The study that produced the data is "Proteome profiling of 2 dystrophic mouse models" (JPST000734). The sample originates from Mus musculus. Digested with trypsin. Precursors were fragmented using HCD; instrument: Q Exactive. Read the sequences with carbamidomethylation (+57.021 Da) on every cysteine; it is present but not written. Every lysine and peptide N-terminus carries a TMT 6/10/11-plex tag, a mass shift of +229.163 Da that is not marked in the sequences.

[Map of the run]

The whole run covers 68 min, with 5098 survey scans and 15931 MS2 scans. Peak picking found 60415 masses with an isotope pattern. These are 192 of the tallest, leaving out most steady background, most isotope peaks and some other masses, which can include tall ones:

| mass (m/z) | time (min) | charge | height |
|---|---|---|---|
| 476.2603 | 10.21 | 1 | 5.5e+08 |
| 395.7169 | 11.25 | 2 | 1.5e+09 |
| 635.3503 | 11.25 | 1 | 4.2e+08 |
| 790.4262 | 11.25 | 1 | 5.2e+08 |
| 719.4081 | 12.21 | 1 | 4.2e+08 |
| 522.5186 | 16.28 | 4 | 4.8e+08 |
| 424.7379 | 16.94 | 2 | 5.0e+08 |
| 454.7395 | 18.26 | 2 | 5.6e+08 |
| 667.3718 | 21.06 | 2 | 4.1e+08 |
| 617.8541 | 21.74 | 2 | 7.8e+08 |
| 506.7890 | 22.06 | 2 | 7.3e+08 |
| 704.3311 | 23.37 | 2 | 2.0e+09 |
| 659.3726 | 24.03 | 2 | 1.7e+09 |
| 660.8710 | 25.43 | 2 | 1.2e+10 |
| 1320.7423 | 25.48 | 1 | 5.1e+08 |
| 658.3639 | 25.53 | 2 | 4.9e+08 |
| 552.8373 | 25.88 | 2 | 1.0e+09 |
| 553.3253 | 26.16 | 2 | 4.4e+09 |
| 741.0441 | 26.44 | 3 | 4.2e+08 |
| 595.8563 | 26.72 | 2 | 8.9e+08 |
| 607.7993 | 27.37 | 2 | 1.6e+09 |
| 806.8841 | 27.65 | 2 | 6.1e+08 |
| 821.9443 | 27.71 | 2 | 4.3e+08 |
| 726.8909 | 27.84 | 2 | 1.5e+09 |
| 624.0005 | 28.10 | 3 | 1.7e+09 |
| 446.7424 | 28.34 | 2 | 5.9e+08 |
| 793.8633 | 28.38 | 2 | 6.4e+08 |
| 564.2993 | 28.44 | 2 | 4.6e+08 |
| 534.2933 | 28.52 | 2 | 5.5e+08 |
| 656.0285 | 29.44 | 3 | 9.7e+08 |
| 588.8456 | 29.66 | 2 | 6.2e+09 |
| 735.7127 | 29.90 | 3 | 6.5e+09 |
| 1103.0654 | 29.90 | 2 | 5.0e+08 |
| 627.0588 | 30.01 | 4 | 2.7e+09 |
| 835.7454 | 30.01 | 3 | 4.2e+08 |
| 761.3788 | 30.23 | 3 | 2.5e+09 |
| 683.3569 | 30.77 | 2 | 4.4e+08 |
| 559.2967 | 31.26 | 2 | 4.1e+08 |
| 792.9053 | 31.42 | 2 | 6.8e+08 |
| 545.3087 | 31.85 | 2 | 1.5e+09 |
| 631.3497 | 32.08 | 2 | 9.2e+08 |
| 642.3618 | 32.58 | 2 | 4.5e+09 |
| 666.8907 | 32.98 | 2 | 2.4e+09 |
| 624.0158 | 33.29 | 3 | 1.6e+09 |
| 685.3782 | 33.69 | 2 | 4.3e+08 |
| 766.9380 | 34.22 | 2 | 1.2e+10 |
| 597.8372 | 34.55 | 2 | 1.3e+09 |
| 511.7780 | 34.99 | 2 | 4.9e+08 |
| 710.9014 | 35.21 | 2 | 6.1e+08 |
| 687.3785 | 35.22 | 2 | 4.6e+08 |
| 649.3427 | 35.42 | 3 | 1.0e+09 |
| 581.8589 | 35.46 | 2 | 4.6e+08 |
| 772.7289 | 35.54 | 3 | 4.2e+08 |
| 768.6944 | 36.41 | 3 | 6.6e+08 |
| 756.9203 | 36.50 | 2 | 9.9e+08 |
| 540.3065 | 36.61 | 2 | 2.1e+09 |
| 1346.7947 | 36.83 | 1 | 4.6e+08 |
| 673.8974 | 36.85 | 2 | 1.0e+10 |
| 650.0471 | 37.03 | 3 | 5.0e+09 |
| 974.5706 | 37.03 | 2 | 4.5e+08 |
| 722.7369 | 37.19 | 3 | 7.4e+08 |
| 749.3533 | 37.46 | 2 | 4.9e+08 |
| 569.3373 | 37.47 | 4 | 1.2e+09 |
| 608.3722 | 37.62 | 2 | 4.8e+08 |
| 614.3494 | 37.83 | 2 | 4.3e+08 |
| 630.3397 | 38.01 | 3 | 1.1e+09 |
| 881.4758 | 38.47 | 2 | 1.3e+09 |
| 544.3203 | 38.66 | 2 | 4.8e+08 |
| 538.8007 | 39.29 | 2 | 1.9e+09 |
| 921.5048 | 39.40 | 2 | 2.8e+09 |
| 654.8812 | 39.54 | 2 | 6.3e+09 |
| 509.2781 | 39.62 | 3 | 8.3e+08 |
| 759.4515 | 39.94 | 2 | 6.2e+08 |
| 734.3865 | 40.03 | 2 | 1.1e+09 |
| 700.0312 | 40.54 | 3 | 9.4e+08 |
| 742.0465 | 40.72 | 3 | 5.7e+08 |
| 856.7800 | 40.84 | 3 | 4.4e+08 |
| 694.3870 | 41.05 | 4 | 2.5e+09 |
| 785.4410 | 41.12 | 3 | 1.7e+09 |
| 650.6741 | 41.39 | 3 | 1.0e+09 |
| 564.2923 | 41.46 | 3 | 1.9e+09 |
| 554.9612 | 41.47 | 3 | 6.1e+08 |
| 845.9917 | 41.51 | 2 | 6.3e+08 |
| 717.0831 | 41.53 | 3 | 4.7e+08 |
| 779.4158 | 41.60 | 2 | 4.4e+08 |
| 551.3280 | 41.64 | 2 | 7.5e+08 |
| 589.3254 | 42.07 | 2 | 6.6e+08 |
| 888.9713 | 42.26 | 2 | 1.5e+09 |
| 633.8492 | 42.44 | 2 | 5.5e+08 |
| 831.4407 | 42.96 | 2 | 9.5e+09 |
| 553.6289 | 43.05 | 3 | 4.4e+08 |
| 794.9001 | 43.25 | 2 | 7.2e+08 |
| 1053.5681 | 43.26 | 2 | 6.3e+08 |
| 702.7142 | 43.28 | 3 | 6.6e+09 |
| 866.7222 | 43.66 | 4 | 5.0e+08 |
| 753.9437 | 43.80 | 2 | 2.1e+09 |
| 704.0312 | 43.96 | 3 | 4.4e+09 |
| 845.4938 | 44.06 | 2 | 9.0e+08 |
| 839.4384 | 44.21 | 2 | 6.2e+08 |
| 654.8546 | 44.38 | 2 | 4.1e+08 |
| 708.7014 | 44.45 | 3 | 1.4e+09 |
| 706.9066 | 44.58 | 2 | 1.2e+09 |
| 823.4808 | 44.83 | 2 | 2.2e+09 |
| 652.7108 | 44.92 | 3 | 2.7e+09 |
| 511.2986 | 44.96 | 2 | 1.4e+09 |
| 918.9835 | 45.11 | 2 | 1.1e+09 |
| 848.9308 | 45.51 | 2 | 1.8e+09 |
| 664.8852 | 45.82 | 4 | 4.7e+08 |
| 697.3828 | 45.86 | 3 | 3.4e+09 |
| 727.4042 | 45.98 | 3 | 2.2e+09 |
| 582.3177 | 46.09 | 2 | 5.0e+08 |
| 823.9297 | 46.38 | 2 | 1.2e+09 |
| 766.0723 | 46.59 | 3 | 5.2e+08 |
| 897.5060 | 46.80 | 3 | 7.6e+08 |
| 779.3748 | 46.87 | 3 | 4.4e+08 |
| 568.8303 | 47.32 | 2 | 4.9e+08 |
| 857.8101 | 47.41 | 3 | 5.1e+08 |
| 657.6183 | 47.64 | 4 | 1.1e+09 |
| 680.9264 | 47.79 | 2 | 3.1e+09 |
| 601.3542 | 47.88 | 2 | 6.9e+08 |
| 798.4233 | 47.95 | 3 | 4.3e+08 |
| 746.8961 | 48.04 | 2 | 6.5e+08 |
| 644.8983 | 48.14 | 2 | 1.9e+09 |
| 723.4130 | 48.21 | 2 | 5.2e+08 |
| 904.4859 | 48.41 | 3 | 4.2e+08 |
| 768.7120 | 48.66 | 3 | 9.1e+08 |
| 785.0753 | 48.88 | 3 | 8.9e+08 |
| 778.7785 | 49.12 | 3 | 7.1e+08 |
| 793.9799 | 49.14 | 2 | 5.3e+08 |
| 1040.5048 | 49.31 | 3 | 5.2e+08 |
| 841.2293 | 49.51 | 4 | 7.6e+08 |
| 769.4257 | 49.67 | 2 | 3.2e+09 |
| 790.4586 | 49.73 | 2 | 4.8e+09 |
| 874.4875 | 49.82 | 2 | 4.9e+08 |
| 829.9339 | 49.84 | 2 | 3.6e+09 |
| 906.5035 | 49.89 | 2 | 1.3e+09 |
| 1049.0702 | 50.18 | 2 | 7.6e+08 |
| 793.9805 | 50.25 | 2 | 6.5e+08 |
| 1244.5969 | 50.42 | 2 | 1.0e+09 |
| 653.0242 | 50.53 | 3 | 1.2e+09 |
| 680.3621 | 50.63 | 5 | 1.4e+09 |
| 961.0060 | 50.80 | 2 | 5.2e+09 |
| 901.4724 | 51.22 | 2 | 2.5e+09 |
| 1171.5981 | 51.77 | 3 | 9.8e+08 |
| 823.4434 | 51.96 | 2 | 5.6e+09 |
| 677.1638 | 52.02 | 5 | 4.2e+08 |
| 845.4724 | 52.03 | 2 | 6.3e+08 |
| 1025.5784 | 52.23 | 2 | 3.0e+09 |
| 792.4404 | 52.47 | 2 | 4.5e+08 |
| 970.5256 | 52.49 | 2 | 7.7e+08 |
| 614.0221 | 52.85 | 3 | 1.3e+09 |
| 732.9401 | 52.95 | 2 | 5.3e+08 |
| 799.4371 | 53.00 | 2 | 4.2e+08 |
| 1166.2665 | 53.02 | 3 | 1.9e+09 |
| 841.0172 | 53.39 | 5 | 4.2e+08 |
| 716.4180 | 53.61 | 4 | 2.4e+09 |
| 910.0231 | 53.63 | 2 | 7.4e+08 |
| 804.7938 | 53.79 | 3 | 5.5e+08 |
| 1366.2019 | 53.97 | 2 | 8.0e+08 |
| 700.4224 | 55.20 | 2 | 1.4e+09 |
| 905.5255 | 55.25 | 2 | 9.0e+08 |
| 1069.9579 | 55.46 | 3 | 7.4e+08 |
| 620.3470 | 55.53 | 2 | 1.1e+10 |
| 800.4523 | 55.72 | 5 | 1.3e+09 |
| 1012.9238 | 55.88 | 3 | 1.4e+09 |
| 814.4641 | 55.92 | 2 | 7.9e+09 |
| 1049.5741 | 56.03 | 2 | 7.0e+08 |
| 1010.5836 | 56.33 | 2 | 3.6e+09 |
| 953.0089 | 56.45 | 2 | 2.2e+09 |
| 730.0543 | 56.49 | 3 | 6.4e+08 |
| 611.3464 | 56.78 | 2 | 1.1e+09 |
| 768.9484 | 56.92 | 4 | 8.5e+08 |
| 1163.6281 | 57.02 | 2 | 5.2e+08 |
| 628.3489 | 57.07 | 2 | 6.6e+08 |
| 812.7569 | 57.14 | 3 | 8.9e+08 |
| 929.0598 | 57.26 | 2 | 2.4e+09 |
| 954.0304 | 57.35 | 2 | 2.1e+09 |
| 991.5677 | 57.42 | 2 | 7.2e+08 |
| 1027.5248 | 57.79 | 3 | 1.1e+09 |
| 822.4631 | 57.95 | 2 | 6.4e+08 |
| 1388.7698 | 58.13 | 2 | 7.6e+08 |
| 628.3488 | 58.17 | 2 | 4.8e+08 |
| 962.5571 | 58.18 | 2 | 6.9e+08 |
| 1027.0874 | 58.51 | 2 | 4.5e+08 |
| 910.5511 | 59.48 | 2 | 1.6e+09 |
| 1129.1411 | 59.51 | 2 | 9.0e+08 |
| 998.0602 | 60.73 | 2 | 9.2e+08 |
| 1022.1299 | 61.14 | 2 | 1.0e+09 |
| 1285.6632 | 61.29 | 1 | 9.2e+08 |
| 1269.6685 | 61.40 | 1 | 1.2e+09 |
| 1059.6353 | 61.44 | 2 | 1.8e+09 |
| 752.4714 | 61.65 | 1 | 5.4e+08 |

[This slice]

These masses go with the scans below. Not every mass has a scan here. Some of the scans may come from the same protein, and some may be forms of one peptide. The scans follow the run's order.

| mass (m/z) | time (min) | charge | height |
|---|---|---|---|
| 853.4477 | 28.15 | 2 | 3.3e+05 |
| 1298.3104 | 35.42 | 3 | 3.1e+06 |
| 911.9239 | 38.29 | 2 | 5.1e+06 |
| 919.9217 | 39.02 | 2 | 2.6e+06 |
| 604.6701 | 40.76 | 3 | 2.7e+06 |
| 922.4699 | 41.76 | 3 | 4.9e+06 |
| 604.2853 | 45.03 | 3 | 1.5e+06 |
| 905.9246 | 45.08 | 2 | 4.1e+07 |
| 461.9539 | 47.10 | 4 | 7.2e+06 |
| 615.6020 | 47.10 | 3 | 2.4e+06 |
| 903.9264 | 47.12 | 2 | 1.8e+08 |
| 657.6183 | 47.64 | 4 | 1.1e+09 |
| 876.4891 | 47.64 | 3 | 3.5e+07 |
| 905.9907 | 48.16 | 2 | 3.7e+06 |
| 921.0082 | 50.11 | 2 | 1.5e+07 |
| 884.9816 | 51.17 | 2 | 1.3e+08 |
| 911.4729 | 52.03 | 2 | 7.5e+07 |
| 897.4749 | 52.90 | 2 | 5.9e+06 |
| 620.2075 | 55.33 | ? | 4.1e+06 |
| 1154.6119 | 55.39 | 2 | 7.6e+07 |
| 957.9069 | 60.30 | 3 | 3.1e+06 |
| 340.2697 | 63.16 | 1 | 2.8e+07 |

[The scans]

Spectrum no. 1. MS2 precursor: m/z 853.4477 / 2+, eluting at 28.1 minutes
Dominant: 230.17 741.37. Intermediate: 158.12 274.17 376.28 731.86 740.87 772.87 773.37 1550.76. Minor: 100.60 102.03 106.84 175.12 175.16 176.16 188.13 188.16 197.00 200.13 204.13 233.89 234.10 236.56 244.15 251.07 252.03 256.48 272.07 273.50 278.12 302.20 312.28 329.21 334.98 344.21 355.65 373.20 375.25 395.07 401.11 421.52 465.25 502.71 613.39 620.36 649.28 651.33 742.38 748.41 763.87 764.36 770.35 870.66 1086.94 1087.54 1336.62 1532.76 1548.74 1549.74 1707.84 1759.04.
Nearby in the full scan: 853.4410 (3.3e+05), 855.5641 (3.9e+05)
Assigned peaks: no assignments
Top candidate: no confident match

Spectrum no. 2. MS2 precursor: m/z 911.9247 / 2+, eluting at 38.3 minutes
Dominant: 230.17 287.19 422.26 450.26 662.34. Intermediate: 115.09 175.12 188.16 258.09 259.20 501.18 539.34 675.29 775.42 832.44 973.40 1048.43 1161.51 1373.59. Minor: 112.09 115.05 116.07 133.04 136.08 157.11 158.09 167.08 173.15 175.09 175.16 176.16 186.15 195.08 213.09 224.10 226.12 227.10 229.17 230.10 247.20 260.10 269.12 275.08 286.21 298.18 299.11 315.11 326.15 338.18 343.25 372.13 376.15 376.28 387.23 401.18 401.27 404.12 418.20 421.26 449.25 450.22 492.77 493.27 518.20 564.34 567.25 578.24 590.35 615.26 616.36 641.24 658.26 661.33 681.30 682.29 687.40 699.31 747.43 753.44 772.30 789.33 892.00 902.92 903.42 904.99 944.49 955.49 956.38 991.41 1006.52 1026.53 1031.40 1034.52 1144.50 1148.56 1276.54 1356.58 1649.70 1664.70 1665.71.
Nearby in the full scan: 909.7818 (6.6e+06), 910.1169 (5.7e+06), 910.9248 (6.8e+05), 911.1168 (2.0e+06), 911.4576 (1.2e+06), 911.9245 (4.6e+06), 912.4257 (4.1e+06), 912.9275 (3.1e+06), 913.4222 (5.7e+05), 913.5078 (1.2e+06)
Assigned peaks: 175.12 (y1); 418.20 (y4); 578.24 (y5); 675.29 (y6); 789.33 (y7); 991.41 (y8); 1048.43 (y9); 1161.51 (y10); 1276.54 (y11); 1373.59 (y12); 287.19 (b1); 450.26 (b2); 662.34 (b4); 775.42 (b5); 832.44 (b6); 1034.52 (b7); 1148.56 (b8); 157.11 (y1-H2O); 158.09 (y1-NH3); 401.18 (y4-NH3); 658.26 (y6-NH3); 772.30 (y7-NH3); 973.40 (y8-H2O); 1031.40 (y9-NH3); 1356.58 (y12-NH3); 259.20 (a1); 422.26 (a2); 747.43 (a5); 1006.52 (a7); 902.92 (p-H2O^2); 903.42 (p-NH3^2); 115.05 (internal GG); 213.09 (internal PD); 230.10 (internal PC-CO); 258.09 (internal PC); 260.10 (internal GW[+15.9949]); 275.08 (internal CGG); 315.11 (internal PCG); 372.13 (internal NPC); 376.15 (internal YPD); 404.12 (internal CGGE); 501.18 (internal PCGGE); 699.31 (internal PDIGW[+15.9949]N); 112.09 (imm. R-NH3); 133.04 (imm. C(cam)); 136.08 (imm. Y); 230.17 (whole tag)
Top candidate: GYPDIGW[+15.9949]NPCGGER
Match probability: 90%
Also possible: -

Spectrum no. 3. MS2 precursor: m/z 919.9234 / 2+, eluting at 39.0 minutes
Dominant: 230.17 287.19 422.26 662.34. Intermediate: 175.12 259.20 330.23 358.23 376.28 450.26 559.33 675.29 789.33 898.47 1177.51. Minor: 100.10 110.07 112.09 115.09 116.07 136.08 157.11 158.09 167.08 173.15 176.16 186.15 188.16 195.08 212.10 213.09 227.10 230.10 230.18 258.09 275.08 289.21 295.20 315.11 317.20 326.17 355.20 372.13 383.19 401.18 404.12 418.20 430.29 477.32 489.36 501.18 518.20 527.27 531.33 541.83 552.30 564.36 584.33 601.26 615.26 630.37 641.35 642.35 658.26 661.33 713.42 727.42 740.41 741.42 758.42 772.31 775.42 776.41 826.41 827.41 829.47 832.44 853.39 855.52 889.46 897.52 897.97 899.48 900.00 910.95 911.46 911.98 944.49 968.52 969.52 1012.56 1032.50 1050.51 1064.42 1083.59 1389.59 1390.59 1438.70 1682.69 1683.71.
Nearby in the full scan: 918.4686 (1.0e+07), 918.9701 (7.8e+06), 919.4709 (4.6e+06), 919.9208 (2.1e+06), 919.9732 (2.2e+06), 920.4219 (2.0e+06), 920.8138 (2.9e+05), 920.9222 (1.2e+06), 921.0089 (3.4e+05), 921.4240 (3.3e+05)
Compared with scan 2, this peptide measures about 16.00 Da heavier. Shared peaks include that scan's b2, b4, b5, b6, y1, y4, y6 and y7. Moved by the same mass: that scan's b7 to 1050.51, y9 to 1064.42, y10 to 1177.51, y12 to 1389.59.
Assigned peaks: 175.12 (y1); 418.20 (y4); 675.29 (y6); 789.33 (y7); 1064.42 (y9); 1177.51 (y10); 1389.59 (y12); 287.19 (b1); 450.26 (b2); 662.34 (b4); 775.42 (b5); 832.44 (b6); 1050.51 (b7); 157.11 (y1-H2O); 158.09 (y1-NH3); 401.18 (y4-NH3); 658.26 (y6-NH3); 772.31 (y7-NH3); 1032.50 (b7-H2O); 259.20 (a1); 422.26 (a2); 212.10 (internal NP); 213.09 (internal PD); 230.10 (internal PC-CO); 258.09 (internal PC); 275.08 (internal CGG); 315.11 (internal PCG); 326.17 (internal PDI); 372.13 (internal NPC); 383.19 (internal PDIG); 404.12 (internal CGGE); 501.18 (internal PCGGE); 601.26 (internal PDIGW[+31.9898]); 112.09 (imm. R-NH3); 136.08 (imm. Y); 230.17 (whole tag); 1390.59 (y12 13C)
Top candidate: GYPDIGW[+31.9898]NPCGGER
Match probability: 90%
Also possible: -

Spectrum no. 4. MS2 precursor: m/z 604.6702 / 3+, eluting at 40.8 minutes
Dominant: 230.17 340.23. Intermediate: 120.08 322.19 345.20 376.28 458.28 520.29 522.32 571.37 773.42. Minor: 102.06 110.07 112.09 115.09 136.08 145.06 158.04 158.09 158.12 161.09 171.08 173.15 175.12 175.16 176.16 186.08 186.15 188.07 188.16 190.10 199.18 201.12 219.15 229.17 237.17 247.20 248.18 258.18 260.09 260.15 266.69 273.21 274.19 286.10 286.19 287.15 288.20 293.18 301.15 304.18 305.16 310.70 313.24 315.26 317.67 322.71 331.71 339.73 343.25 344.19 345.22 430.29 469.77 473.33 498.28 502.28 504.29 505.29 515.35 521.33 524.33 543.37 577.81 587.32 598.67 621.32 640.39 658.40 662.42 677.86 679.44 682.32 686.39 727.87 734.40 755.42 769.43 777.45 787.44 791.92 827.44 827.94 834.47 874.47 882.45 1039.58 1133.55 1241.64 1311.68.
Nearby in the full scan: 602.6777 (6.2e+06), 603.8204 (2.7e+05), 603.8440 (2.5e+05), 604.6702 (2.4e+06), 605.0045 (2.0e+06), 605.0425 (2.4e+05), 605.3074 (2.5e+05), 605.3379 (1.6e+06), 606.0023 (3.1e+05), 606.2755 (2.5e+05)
Assigned peaks: 376.28 (y1); 266.69 (y2^2); 679.44 (y3); 340.23 (y3^2); 469.77 (y6^2); 1039.58 (y7); 520.29 (y7^2); 577.81 (y8^2); 1241.64 (y9); 621.32 (y9^2); 677.86 (y10^2); 734.40 (y11^2); 345.20 (b1); 458.28 (b2); 571.37 (b3); 658.40 (b4); 773.42 (b5); 874.47 (b6); 1133.55 (b9); 515.35 (y2-NH3); 258.18 (y2-NH3^2); 662.42 (y3-NH3); 331.71 (y3-NH3^2); 777.45 (y4-NH3); 834.47 (y5-NH3); 640.39 (b4-H2O); 755.42 (b5-H2O); 430.29 (a2); 543.37 (a3); 598.67 (p-H2O^3); 145.06 (internal SG); 201.12 (internal IS); 260.09 (internal SGD); 304.18 (internal FR); 112.09 (imm. R-NH3); 120.08 (imm. F); 230.17 (whole tag)
Top candidate: DIISDTSGDFRK
Match probability: 99%
Also possible: -

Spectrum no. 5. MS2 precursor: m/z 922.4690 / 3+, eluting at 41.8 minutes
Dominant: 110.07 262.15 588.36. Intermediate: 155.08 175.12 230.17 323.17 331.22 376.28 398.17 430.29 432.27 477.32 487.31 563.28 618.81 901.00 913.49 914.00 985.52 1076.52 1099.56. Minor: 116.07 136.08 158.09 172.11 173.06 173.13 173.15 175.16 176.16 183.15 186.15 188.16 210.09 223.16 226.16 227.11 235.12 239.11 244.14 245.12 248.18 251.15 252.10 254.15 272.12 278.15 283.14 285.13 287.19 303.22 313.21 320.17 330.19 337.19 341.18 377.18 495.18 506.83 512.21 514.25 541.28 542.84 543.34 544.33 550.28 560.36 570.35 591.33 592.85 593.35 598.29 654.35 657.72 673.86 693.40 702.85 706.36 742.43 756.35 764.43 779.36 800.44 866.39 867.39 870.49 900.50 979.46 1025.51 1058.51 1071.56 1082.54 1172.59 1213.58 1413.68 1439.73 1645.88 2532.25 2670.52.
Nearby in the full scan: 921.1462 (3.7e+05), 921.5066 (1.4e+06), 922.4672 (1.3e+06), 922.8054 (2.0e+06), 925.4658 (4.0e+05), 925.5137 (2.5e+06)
Assigned peaks: 175.12 (y1); 262.15 (y2); 377.18 (y3); 563.28 (y5); 779.36 (y7); 866.39 (y8); 979.46 (y9); 1076.52 (y10); 1213.58 (y11); 331.22 (b1); 430.29 (b2); 487.31 (b3); 588.36 (b4); 742.43 (b6); 870.49 (b7); 985.52 (b8); 1099.56 (b9); 1439.73 (b13); 158.09 (y1-NH3); 244.14 (y2-H2O); 245.12 (y2-NH3); 1058.51 (y10-H2O); 598.29 (y11-H2O^2); 570.35 (b4-H2O); 1082.54 (b9-NH3); 303.22 (a1); 560.36 (a4); 1071.56 (a9); 155.08 (internal PG); 223.16 (internal LH-CO); 235.12 (internal HP); 251.15 (internal LH); 254.15 (internal PGV); 283.14 (internal PGQ); 341.18 (internal PGVS); 398.17 (internal PGQD); 512.21 (internal PGQDN); 514.25 (internal PLSTD); 591.33 (internal PGVSLH); 110.07 (imm. H); 230.17 (whole tag); 867.39 (y8 13C)
Top candidate: TVGTPGQDNPGVSLHPLSTDSVDSR
Match probability: 99%
Also possible: -

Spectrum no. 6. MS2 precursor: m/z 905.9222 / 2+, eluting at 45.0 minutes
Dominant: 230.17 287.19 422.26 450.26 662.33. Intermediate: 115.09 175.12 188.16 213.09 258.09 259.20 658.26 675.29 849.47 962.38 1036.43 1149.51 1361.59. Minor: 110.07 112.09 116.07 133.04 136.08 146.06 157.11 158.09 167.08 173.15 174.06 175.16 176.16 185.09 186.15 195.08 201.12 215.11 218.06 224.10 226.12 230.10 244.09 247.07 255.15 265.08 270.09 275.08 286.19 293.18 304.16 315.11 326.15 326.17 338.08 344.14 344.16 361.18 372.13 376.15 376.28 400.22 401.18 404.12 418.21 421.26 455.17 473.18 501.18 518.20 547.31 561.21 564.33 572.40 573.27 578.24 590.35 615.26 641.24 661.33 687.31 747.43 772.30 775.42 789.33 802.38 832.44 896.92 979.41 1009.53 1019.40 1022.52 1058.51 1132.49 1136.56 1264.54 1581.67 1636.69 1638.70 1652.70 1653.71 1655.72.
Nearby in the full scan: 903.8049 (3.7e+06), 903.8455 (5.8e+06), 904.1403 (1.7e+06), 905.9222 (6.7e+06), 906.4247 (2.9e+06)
Against scan 2, this peptide measures about 12.01 Da lighter. Shared peaks include that scan's b4, b5, b6, y1, y4, y5, y6 and y7. Shifted by that mass: that scan's b7 to 1022.52, b8 to 1136.56, y8 to 979.41, y9 to 1036.43, y10 to 1149.51.
Assigned peaks: 175.12 (y1); 304.16 (y2); 361.18 (y3); 418.21 (y4); 578.24 (y5); 675.29 (y6); 789.33 (y7); 979.41 (y8); 1036.43 (y9); 1149.51 (y10); 1264.54 (y11); 1361.59 (y12); 287.19 (b1); 450.26 (b2); 547.31 (b3); 662.33 (b4); 775.42 (b5); 832.44 (b6); 1022.52 (b7); 1136.56 (b8); 157.11 (y1-H2O); 158.09 (y1-NH3); 344.16 (y3-NH3); 401.18 (y4-NH3); 561.21 (y5-NH3); 658.26 (y6-NH3); 772.30 (y7-NH3); 962.38 (y8-NH3); 1019.40 (y9-NH3); 1132.49 (y10-NH3); 259.20 (a1); 422.26 (a2); 747.43 (a5); 896.92 (p-H2O^2); 185.09 (internal PD-CO); 213.09 (internal PD); 218.06 (internal CG); 230.10 (internal PC-CO); 244.09 (internal GGE); 258.09 (internal PC); 275.08 (internal CGG); 315.11 (internal PCG); 326.17 (internal PDI); 372.13 (internal NPC); 376.15 (internal YPD); 404.12 (internal CGGE); 501.18 (internal PCGGE); 573.27 (internal PDIGW[+3.9949]); 687.31 (internal PDIGW[+3.9949]N); 112.09 (imm. R-NH3); 133.04 (imm. C(cam)); 136.08 (imm. Y); 230.17 (whole tag)
Top candidate: GYPDIGW[+3.9949]NPCGGER
Match probability: 90%
Also possible: -

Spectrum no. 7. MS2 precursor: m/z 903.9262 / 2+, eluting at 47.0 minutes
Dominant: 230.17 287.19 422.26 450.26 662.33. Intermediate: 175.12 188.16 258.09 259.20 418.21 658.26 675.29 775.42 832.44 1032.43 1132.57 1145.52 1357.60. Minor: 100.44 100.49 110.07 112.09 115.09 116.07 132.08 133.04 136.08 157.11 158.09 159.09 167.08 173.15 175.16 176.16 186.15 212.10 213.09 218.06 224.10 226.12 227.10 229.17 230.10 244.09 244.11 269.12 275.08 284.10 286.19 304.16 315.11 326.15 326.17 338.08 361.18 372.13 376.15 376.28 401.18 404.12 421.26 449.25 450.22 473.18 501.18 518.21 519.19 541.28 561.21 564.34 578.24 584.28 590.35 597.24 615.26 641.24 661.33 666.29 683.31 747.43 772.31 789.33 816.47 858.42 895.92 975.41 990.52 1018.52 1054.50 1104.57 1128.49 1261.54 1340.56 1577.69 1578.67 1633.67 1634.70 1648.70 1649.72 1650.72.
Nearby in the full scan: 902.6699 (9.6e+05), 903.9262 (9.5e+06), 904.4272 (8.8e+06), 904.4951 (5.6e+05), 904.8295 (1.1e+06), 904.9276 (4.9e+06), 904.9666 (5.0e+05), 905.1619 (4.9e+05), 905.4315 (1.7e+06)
Compared with scan 6, this peptide measures about 3.99 Da lighter. Shared peaks include scan 6's b6, y1, y2, y3, y4, y5, y6 and y7. Shifted by that mass: scan 6's b7 to 1018.52, b8 to 1132.57, y8 to 975.41, y9 to 1032.43, y10 to 1145.52.
Assigned peaks: 175.12 (y1); 304.16 (y2); 361.18 (y3); 418.21 (y4); 578.24 (y5); 675.29 (y6); 789.33 (y7); 975.41 (y8); 1032.43 (y9); 1145.52 (y10); 1357.60 (y12); 287.19 (b1); 450.26 (b2); 662.33 (b4); 775.42 (b5); 832.44 (b6); 1018.52 (b7); 1132.57 (b8); 157.11 (y1-H2O); 158.09 (y1-NH3); 401.18 (y4-NH3); 561.21 (y5-NH3); 658.26 (y6-NH3); 772.31 (y7-NH3); 1128.49 (y10-NH3); 1340.56 (y12-NH3); 259.20 (a1); 422.26 (a2); 747.43 (a5); 990.52 (a7); 1104.57 (a8); 212.10 (internal NP); 213.09 (internal PD); 218.06 (internal CG); 230.10 (internal PC-CO); 244.09 (internal GGE); 244.11 (internal GW); 258.09 (internal PC); 275.08 (internal CGG); 315.11 (internal PCG); 326.17 (internal PDI); 372.13 (internal NPC); 376.15 (internal YPD); 404.12 (internal CGGE); 501.18 (internal PCGGE); 683.31 (internal PDIGWN); 112.09 (imm. R-NH3); 133.04 (imm. C(cam)); 136.08 (imm. Y); 159.09 (imm. W); 230.17 (whole tag)
Top candidate: GYPDIGWNPCGGER
Match probability: 99%
Also possible: -

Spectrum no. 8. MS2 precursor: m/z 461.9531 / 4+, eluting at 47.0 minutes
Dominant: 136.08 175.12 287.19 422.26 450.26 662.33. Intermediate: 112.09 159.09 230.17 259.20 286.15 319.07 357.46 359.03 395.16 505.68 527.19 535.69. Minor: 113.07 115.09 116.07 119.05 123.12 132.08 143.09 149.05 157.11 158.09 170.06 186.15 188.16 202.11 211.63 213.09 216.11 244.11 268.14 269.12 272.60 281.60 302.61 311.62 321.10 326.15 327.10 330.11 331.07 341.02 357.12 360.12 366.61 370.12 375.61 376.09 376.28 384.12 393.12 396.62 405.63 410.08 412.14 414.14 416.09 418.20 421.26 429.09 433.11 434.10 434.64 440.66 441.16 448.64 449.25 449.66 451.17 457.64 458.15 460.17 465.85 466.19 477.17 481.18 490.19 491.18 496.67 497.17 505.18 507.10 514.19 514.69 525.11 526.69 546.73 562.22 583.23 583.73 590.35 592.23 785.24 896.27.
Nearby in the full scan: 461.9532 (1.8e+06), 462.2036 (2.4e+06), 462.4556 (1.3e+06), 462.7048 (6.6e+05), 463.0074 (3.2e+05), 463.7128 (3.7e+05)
Compared with scan 7, this peptide measures about 37.95 Da heavier. Recurring here: that scan's b1, b2, b4 and y1.
Assigned peaks: 175.12 (y1); 357.12 (y6^2); 414.14 (y7^2); 535.69 (y9^2); 592.23 (y10^2); 287.19 (b1); 450.26 (b2); 662.33 (b4); 157.11 (y1-H2O); 158.09 (y1-NH3); 405.63 (y7-NH3^2); 526.69 (y9-H2O^2); 583.23 (y10-H2O^2); 259.20 (a1); 422.26 (a2); 213.09 (internal PD); 216.11 (internal GW-CO); 244.11 (internal GW); 112.09 (imm. R-NH3); 136.08 (imm. Y); 159.09 (imm. W); 230.17 (whole tag); 583.73 (y10-H2O^2 13C)
Top candidate: GYPDIGWNPCGGER + a calcium ion in place of two protons (+37.947 Da) (site open)
Match probability: 90%
Also possible: -

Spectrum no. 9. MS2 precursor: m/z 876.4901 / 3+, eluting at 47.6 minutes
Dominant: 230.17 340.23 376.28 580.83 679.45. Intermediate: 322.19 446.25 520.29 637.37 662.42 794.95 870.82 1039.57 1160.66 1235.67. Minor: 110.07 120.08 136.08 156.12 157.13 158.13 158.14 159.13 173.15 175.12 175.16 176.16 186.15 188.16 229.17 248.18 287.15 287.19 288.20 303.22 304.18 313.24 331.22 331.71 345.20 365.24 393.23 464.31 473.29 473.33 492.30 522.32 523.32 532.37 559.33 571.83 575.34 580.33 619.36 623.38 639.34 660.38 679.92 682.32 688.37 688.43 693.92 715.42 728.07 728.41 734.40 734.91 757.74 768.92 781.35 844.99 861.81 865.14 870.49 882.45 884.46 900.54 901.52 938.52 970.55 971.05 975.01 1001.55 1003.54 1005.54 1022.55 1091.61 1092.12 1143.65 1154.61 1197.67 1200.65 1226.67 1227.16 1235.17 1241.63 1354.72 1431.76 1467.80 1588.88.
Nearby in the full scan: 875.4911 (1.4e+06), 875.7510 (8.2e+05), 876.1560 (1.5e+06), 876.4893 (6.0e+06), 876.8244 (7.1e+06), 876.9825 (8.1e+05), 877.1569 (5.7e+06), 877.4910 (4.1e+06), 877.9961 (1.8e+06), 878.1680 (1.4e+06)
Compared with scan 4, this peptide measures about 815.46 Da heavier. The peaks in common include that scan's y1, y3, y3^2, y7, y7^2, y9 and y11^2. Moved by the same mass: scan 4's b1 to 1160.66 (b6 here), b5 to 1588.88 (b10 here).
Assigned peaks: 376.28 (y1); 679.45 (y3); 340.23 (y3^2); 938.52 (y6); 1039.57 (y7); 520.29 (y7^2); 1154.61 (y8); 1241.63 (y9); 1354.72 (y10); 1467.80 (y11); 734.40 (y11^2); 970.55 (y13^2); 1091.61 (y15^2); 728.07 (y15^3); 331.22 (b1); 446.25 (b2); 559.33 (b3); 688.37 (b4); 523.32 (b5^2); 1160.66 (b6); 580.83 (b6^2); 637.37 (b7^2); 693.92 (b8^2); 1588.88 (b10); 794.95 (b10^2); 975.01 (b14^2); 662.42 (y3-NH3); 331.71 (y3-NH3^2); 1022.55 (y7-NH3); 571.83 (b6-H2O^2); 303.22 (a1); 660.38 (a4); 870.49 (p-H2O^3); 870.82 (p-NH3^3); 304.18 (internal FR); 473.29 (internal KD); 715.42 (internal DLEK); 120.08 (imm. F); 230.17 (whole tag); 728.41 (y15^3 13C); 734.91 (y11^2 13C); 971.05 (y13^2 13C); 1092.12 (y15^2 13C)
Top candidate: TDLEKDIISDTSGDFRK
Match probability: 99%
Also possible: -

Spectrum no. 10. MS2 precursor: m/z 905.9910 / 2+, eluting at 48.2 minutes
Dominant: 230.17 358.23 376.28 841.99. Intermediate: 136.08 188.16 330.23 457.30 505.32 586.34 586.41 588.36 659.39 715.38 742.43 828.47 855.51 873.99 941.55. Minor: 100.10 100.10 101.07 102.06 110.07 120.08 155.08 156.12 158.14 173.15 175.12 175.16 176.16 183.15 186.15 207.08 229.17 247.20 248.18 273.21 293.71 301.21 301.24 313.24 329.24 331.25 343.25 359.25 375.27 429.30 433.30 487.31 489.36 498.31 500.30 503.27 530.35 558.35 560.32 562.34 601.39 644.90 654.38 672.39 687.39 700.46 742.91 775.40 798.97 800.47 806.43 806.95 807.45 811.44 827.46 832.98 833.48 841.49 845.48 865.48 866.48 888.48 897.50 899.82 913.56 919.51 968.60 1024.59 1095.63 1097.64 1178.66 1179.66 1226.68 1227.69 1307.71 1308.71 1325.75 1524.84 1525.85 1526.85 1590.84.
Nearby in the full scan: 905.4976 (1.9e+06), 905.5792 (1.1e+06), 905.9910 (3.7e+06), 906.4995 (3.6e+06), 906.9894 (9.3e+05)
Assigned peaks: 376.28 (y1); 505.32 (y2); 358.23 (b1); 457.30 (b2); 586.34 (b3); 715.38 (b4); 828.47 (b5); 941.55 (b6); 359.25 (y1-NH3); 487.31 (y2-H2O); 588.36 (y3-CH4SO); 659.39 (y4-CH4SO); 806.43 (y5-CH4SO); 919.51 (y6-CH4SO); 811.44 (b5-NH3); 1024.59 (b7-CH4SO); 1095.63 (b8-CH4SO); 330.23 (a1); 429.30 (a2); 558.35 (a3); 687.39 (a4); 800.47 (a5); 913.56 (a6); 873.99 (p-CH4SO^2); 101.07 (imm. Q); 102.06 (imm. E); 230.17 (whole tag)
Top candidate: QVEELLM[+15.9949]AM[+15.9949]EK
Match probability: 99%
Also possible: -

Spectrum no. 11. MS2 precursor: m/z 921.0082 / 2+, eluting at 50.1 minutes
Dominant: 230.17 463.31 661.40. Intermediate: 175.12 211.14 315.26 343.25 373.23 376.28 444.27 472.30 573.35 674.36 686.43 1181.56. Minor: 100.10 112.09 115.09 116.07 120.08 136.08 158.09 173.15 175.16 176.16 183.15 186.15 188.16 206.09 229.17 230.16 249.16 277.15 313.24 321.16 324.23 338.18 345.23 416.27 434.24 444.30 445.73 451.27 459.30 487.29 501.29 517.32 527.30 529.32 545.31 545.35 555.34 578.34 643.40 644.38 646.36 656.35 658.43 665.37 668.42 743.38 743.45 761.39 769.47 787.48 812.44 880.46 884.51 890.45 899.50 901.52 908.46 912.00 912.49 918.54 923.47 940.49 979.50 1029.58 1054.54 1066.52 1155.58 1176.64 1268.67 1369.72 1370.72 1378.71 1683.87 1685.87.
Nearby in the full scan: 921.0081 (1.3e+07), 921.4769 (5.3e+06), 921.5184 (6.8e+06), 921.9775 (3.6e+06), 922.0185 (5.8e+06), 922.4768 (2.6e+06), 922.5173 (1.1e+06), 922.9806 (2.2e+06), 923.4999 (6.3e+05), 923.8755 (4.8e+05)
Assigned peaks: 376.28 (y1); 463.31 (y2); 578.34 (y3); 665.37 (y4); 812.44 (y5); 940.49 (y6); 1054.54 (y7); 1155.58 (y8); 1268.67 (y9); 1369.72 (y10); 343.25 (b1); 472.30 (b2); 573.35 (b3); 686.43 (b4); 787.48 (b5); 901.52 (b6); 1029.58 (b7); 1176.64 (b8); 1378.71 (b10); 923.47 (y6-NH3); 555.34 (b3-H2O); 668.42 (b4-H2O); 769.47 (b5-H2O); 315.26 (a1); 444.30 (a2); 545.35 (a3); 658.43 (a4); 912.00 (p-H2O^2); 912.49 (p-NH3^2); 120.08 (imm. F); 230.17 (whole tag)
Top candidate: LETLTNQFSDSK
Match probability: 99%
Also possible: -

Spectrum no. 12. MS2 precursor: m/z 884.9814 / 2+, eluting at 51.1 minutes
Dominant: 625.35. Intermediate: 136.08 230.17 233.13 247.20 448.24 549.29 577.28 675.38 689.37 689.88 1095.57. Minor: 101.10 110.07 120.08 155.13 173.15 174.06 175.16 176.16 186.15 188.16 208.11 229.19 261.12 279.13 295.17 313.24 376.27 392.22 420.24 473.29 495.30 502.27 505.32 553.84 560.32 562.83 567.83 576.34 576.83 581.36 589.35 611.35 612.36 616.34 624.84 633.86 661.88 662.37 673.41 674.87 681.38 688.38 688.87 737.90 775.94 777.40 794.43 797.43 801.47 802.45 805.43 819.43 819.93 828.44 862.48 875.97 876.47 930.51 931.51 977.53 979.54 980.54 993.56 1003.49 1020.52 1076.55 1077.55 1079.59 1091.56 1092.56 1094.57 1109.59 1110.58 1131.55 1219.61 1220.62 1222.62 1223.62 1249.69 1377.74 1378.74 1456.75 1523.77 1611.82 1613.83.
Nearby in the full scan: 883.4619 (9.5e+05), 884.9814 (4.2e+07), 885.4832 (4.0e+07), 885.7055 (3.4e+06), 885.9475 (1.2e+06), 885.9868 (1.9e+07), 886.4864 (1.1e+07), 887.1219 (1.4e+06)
Assigned peaks: 295.17 (y2); 392.22 (y3); 1079.59 (y7); 448.24 (b1); 577.28 (b2); 777.40 (b4); 567.83 (b5^2); 1249.69 (b6); 625.35 (b6^2); 1377.74 (b7); 689.37 (b7^2); 737.90 (b8^2); 819.43 (b9^2); 502.27 (y4-H2O); 616.34 (b6-H2O^2); 420.24 (a1); 549.29 (a2); 662.37 (a3); 875.97 (p-H2O^2); 876.47 (p-NH3^2); 233.13 (internal PY-CO); 261.12 (internal PY); 473.29 (internal KD); 560.32 (internal SKD); 673.41 (internal LSKD); 688.38 (internal SKDQ); 136.08 (imm. Y); 230.17 (whole tag); 689.88 (b7^2 13C); 819.93 (b9^2 13C); 1378.74 (b7 13C)
Top candidate: W[+31.9898]ELSKDQPYL
Match probability: 90%
Also possible: -

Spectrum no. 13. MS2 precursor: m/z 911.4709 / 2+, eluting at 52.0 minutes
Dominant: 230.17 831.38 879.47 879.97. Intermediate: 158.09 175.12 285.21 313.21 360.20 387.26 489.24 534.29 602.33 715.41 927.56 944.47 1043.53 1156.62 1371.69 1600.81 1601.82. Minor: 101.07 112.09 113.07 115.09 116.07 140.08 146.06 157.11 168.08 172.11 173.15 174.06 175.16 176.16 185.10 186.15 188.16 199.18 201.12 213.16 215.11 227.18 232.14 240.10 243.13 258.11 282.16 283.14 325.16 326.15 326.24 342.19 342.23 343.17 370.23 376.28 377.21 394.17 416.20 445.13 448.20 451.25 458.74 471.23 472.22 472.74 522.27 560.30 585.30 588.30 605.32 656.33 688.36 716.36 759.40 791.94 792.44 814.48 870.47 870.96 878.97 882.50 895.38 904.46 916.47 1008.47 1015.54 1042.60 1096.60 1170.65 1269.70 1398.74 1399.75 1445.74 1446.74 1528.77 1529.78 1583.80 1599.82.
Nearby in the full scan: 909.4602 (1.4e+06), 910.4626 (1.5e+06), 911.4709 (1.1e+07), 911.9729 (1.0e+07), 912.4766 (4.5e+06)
Assigned peaks: 175.12 (y1); 232.14 (y2); 360.20 (y3); 489.24 (y4); 602.33 (y5); 715.41 (y6); 814.48 (y7); 927.56 (y8); 1042.60 (y9); 1170.65 (y10); 1445.74 (y12); 377.21 (b1); 895.38 (b5); 1008.47 (b6); 157.11 (y1-H2O); 158.09 (y1-NH3); 215.11 (y2-NH3); 342.19 (y3-H2O); 343.17 (y3-NH3); 471.23 (y4-H2O); 472.22 (y4-NH3); 585.30 (y5-NH3); 1371.69 (y11-NH3); 370.23 (b2-CH4SO); 588.30 (b3-CH4SO); 716.36 (b4-CH4SO); 831.38 (b5-CH4SO); 944.47 (b6-CH4SO); 1043.53 (b7-CH4SO); 1156.62 (b8-CH4SO); 1269.70 (b9-CH4SO); 1398.74 (b10-CH4SO); 879.47 (p-CH4SO^2); 326.24 (internal IVL); 101.07 (imm. Q); 112.09 (imm. R-NH3); 230.17 (whole tag); 879.97 (p-CH4SO^2 13C); 1399.75 (b10-CH4SO 13C); 1446.74 (y12 13C)
Top candidate: M[+15.9949]GW[+31.9898]QDIVLLEQGR
Match probability: 90%
Also possible: -

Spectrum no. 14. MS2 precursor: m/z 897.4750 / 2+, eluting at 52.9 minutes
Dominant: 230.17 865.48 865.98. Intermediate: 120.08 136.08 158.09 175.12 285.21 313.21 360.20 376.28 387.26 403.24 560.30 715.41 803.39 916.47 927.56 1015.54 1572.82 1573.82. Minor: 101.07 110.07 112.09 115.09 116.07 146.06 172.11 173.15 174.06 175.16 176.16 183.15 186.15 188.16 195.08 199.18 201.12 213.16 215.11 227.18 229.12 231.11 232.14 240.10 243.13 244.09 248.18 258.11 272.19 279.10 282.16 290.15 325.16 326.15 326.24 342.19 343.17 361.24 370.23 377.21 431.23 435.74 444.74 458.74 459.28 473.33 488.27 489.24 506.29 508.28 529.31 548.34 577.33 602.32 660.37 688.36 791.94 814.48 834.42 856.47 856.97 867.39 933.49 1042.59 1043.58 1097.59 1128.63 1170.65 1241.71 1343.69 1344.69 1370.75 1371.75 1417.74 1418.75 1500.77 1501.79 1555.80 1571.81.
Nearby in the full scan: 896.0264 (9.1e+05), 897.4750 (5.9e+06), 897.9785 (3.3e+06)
Relative to scan 13, this peptide measures about 27.99 Da lighter. Recurring here: scan 13's y3, y4, y5, y6, y7, y8, y9 and y10. Moved by the same mass: that scan's b5 to 867.39, y12 to 1417.74.
Assigned peaks: 175.12 (y1); 232.14 (y2); 360.20 (y3); 489.24 (y4); 602.32 (y5); 715.41 (y6); 814.48 (y7); 927.56 (y8); 1042.59 (y9); 1170.65 (y10); 1417.74 (y12); 377.21 (b1); 867.39 (b5); 158.09 (y1-NH3); 215.11 (y2-NH3); 342.19 (y3-H2O); 343.17 (y3-NH3); 1343.69 (y11-NH3); 370.23 (b2-CH4SO); 560.30 (b3-CH4SO); 688.36 (b4-CH4SO); 803.39 (b5-CH4SO); 916.47 (b6-CH4SO); 1015.54 (b7-CH4SO); 1128.63 (b8-CH4SO); 1241.71 (b9-CH4SO); 1370.75 (b10-CH4SO); 865.48 (p-CH4SO^2); 101.07 (imm. Q); 112.09 (imm. R-NH3); 230.17 (whole tag); 865.98 (p-CH4SO^2 13C); 1043.58 (y9 13C); 1344.69 (y11-NH3 13C); 1371.75 (b10-CH4SO 13C); 1418.75 (y12 13C)
Top candidate: M[+15.9949]GW[+3.9949]QDIVLLEQGR
Match probability: 90%
Also possible: -

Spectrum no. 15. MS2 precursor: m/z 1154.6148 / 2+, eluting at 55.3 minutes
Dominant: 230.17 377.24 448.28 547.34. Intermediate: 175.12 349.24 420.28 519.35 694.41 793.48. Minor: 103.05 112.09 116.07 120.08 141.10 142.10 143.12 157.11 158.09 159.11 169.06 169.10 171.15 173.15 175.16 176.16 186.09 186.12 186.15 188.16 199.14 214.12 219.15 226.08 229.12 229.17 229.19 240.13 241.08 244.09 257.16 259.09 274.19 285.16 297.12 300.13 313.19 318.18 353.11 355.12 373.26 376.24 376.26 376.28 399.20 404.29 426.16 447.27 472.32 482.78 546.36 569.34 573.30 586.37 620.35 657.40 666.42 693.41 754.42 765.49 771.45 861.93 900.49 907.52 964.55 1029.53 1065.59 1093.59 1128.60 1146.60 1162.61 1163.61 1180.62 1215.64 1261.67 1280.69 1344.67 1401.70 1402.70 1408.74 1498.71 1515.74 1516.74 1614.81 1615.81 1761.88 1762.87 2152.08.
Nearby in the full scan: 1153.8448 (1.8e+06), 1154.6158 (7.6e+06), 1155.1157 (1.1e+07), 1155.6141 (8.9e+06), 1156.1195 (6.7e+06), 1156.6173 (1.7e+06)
Assigned peaks: 175.12 (y1); 274.19 (y2); 373.26 (y3); 472.32 (y4); 586.37 (y5); 657.40 (y6); 771.45 (y7); 900.49 (y8); 1029.53 (y9); 1128.60 (y10); 1215.64 (y11); 1344.67 (y12); 1401.70 (y13); 1515.74 (y14); 1614.81 (y15); 1761.88 (y16); 377.24 (b1); 448.28 (b2); 547.34 (b3); 694.41 (b4); 793.48 (b5); 907.52 (b6); 964.55 (b7); 1093.59 (b8); 1180.62 (b9); 1408.74 (b11); 157.11 (y1-H2O); 158.09 (y1-NH3); 257.16 (y2-NH3); 569.34 (y5-NH3); 754.42 (y7-NH3); 1498.71 (y14-NH3); 1162.61 (b9-H2O); 349.24 (a1); 420.28 (a2); 519.35 (a3); 666.42 (a4); 765.49 (a5); 1065.59 (a8); 171.15 (internal VV-CO); 186.09 (internal NA); 186.12 (internal VN-CO); 199.14 (internal VV); 214.12 (internal VN); 226.08 (internal EN-H2O); 229.12 (internal VE); 241.08 (internal EE-H2O); 244.09 (internal EN); 259.09 (internal EE); 285.16 (internal ANV); 300.13 (internal NAN); 313.19 (internal NVV); 318.18 (internal AVF); 399.20 (internal NANV); 112.09 (imm. R-NH3); 120.08 (imm. F); 230.17 (whole tag); 1163.61 (b9-H2O 13C); 1402.70 (y13 13C); 1516.74 (y14 13C); 1615.81 (y15 13C); 1762.87 (y16 13C)
Top candidate: FAVFVNGESVEENANVVVR
Match probability: 99%
Also possible: -

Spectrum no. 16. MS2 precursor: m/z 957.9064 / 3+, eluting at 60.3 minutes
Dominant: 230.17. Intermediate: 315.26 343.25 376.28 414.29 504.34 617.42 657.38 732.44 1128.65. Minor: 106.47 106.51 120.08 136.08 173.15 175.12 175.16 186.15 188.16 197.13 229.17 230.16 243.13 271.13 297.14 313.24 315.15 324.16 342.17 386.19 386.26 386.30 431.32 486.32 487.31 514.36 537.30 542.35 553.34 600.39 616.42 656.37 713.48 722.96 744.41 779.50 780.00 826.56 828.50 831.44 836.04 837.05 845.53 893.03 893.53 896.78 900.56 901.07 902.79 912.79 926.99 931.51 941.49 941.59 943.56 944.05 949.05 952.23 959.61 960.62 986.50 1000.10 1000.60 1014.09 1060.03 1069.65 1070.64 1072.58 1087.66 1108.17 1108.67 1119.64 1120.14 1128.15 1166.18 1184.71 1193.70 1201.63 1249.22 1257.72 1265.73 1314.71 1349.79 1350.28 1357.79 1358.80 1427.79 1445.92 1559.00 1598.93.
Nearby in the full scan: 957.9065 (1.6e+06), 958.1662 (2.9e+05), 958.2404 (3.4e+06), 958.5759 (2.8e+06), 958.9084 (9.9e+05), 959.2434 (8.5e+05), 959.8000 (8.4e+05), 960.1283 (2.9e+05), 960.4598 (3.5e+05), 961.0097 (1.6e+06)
Assigned peaks: 376.28 (y1); 504.34 (y2); 617.42 (y3); 732.44 (y4); 845.53 (y5); 1087.66 (y7); 722.96 (y8^2); 779.50 (y9^2); 836.04 (y10^2); 900.56 (y11^2); 1108.17 (y15^2); 343.25 (b1); 414.29 (b2); 542.35 (b3); 657.38 (b4); 744.41 (b5); 831.44 (b6); 1072.58 (b8); 1201.63 (b9); 1314.71 (b10); 1427.79 (b11); 893.03 (b12^2); 1014.09 (b14^2); 1070.64 (b15^2); 1128.15 (b16^2); 486.32 (y2-H2O); 487.31 (y2-NH3); 600.39 (y3-NH3); 828.50 (y5-NH3); 941.59 (y6-NH3); 1069.65 (y7-H2O); 941.49 (b7-H2O); 949.05 (b13-NH3^2); 1119.64 (b16-NH3^2); 315.26 (a1); 386.30 (a2); 514.36 (a3); 952.23 (p-NH3^3); 243.13 (internal IE); 713.48 (internal ELLK); 230.17 (whole tag); 780.00 (y9^2 13C); 893.53 (b12^2 13C); 901.07 (y11^2 13C); 1108.67 (y15^2 13C); 1120.14 (b16-NH3^2 13C); 1128.65 (b16^2 13C)
Top candidate: LAQDSSQIELLKELLDLQK
Match probability: 99%
Also possible: -

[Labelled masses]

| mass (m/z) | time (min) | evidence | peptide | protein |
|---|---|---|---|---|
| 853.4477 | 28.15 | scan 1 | unknown | - |
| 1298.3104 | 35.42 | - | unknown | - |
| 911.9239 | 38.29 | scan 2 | GYPDIGW[+15.9949]NPCGGER | Ryr1 |
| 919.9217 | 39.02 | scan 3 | GYPDIGW[+31.9898]NPCGGER | Ryr1 |
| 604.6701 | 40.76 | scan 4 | DIISDTSGDFRK | Anxa2 |
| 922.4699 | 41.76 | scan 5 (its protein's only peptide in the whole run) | TVGTPGQDNPGVSLHPLSTDSVDSR | Arhgef1 (rests on one peptide) |
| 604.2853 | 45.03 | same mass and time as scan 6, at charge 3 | GYPDIGW[+3.9949]NPCGGER | Ryr1 |
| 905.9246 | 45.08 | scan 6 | GYPDIGW[+3.9949]NPCGGER | Ryr1 |
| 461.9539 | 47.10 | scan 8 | GYPDIGWNPCGGER + a calcium ion in place of two protons (+37.947 Da) (site open) | Ryr1 |
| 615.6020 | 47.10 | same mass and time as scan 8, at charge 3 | GYPDIGWNPCGGER + a calcium ion in place of two protons (+37.947 Da) (site open) | Ryr1 |
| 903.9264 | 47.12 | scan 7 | GYPDIGWNPCGGER | Ryr1 |
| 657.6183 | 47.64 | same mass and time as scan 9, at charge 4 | TDLEKDIISDTSGDFRK | Anxa2 |
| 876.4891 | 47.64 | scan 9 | TDLEKDIISDTSGDFRK | Anxa2 |
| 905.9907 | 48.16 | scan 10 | QVEELLM[+15.9949]AM[+15.9949]EK | Erc1 |
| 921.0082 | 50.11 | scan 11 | LETLTNQFSDSK | Erc1 |
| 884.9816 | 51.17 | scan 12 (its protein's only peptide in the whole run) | W[+31.9898]ELSKDQPYL | Ndufa7 (rests on one peptide) |
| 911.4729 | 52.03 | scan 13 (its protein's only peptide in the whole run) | M[+15.9949]GW[+31.9898]QDIVLLEQGR | Pdpr (rests on one peptide) |
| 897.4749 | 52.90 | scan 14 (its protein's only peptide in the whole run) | M[+15.9949]GW[+3.9949]QDIVLLEQGR | Pdpr (rests on one peptide) |
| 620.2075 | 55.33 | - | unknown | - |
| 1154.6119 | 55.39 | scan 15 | FAVFVNGESVEENANVVVR | Ryr1 |
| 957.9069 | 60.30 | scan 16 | LAQDSSQIELLKELLDLQK | Ryr1 |
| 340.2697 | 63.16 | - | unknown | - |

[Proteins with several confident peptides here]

- Scans 2, 3, 6, 7, 8, 15 and 16: 3 peptides of Ryanodine receptor 1 (Ryr1, E9PZQ0). These scans cover residues 2318-2331, 2338-2356 and 4006-4024 of its 5035 residues.
- Scans 4 and 9: 2 peptides of Annexin A2 (Anxa2, P07356). These scans cover residues 153-169 of its 339 residues.
- Scans 10 and 11: 2 peptides of ELKS/Rab6-interacting/CAST family member 1 (Erc1, Q99MI1). These scans cover residues 489-500 and 877-887 of its 1120 residues.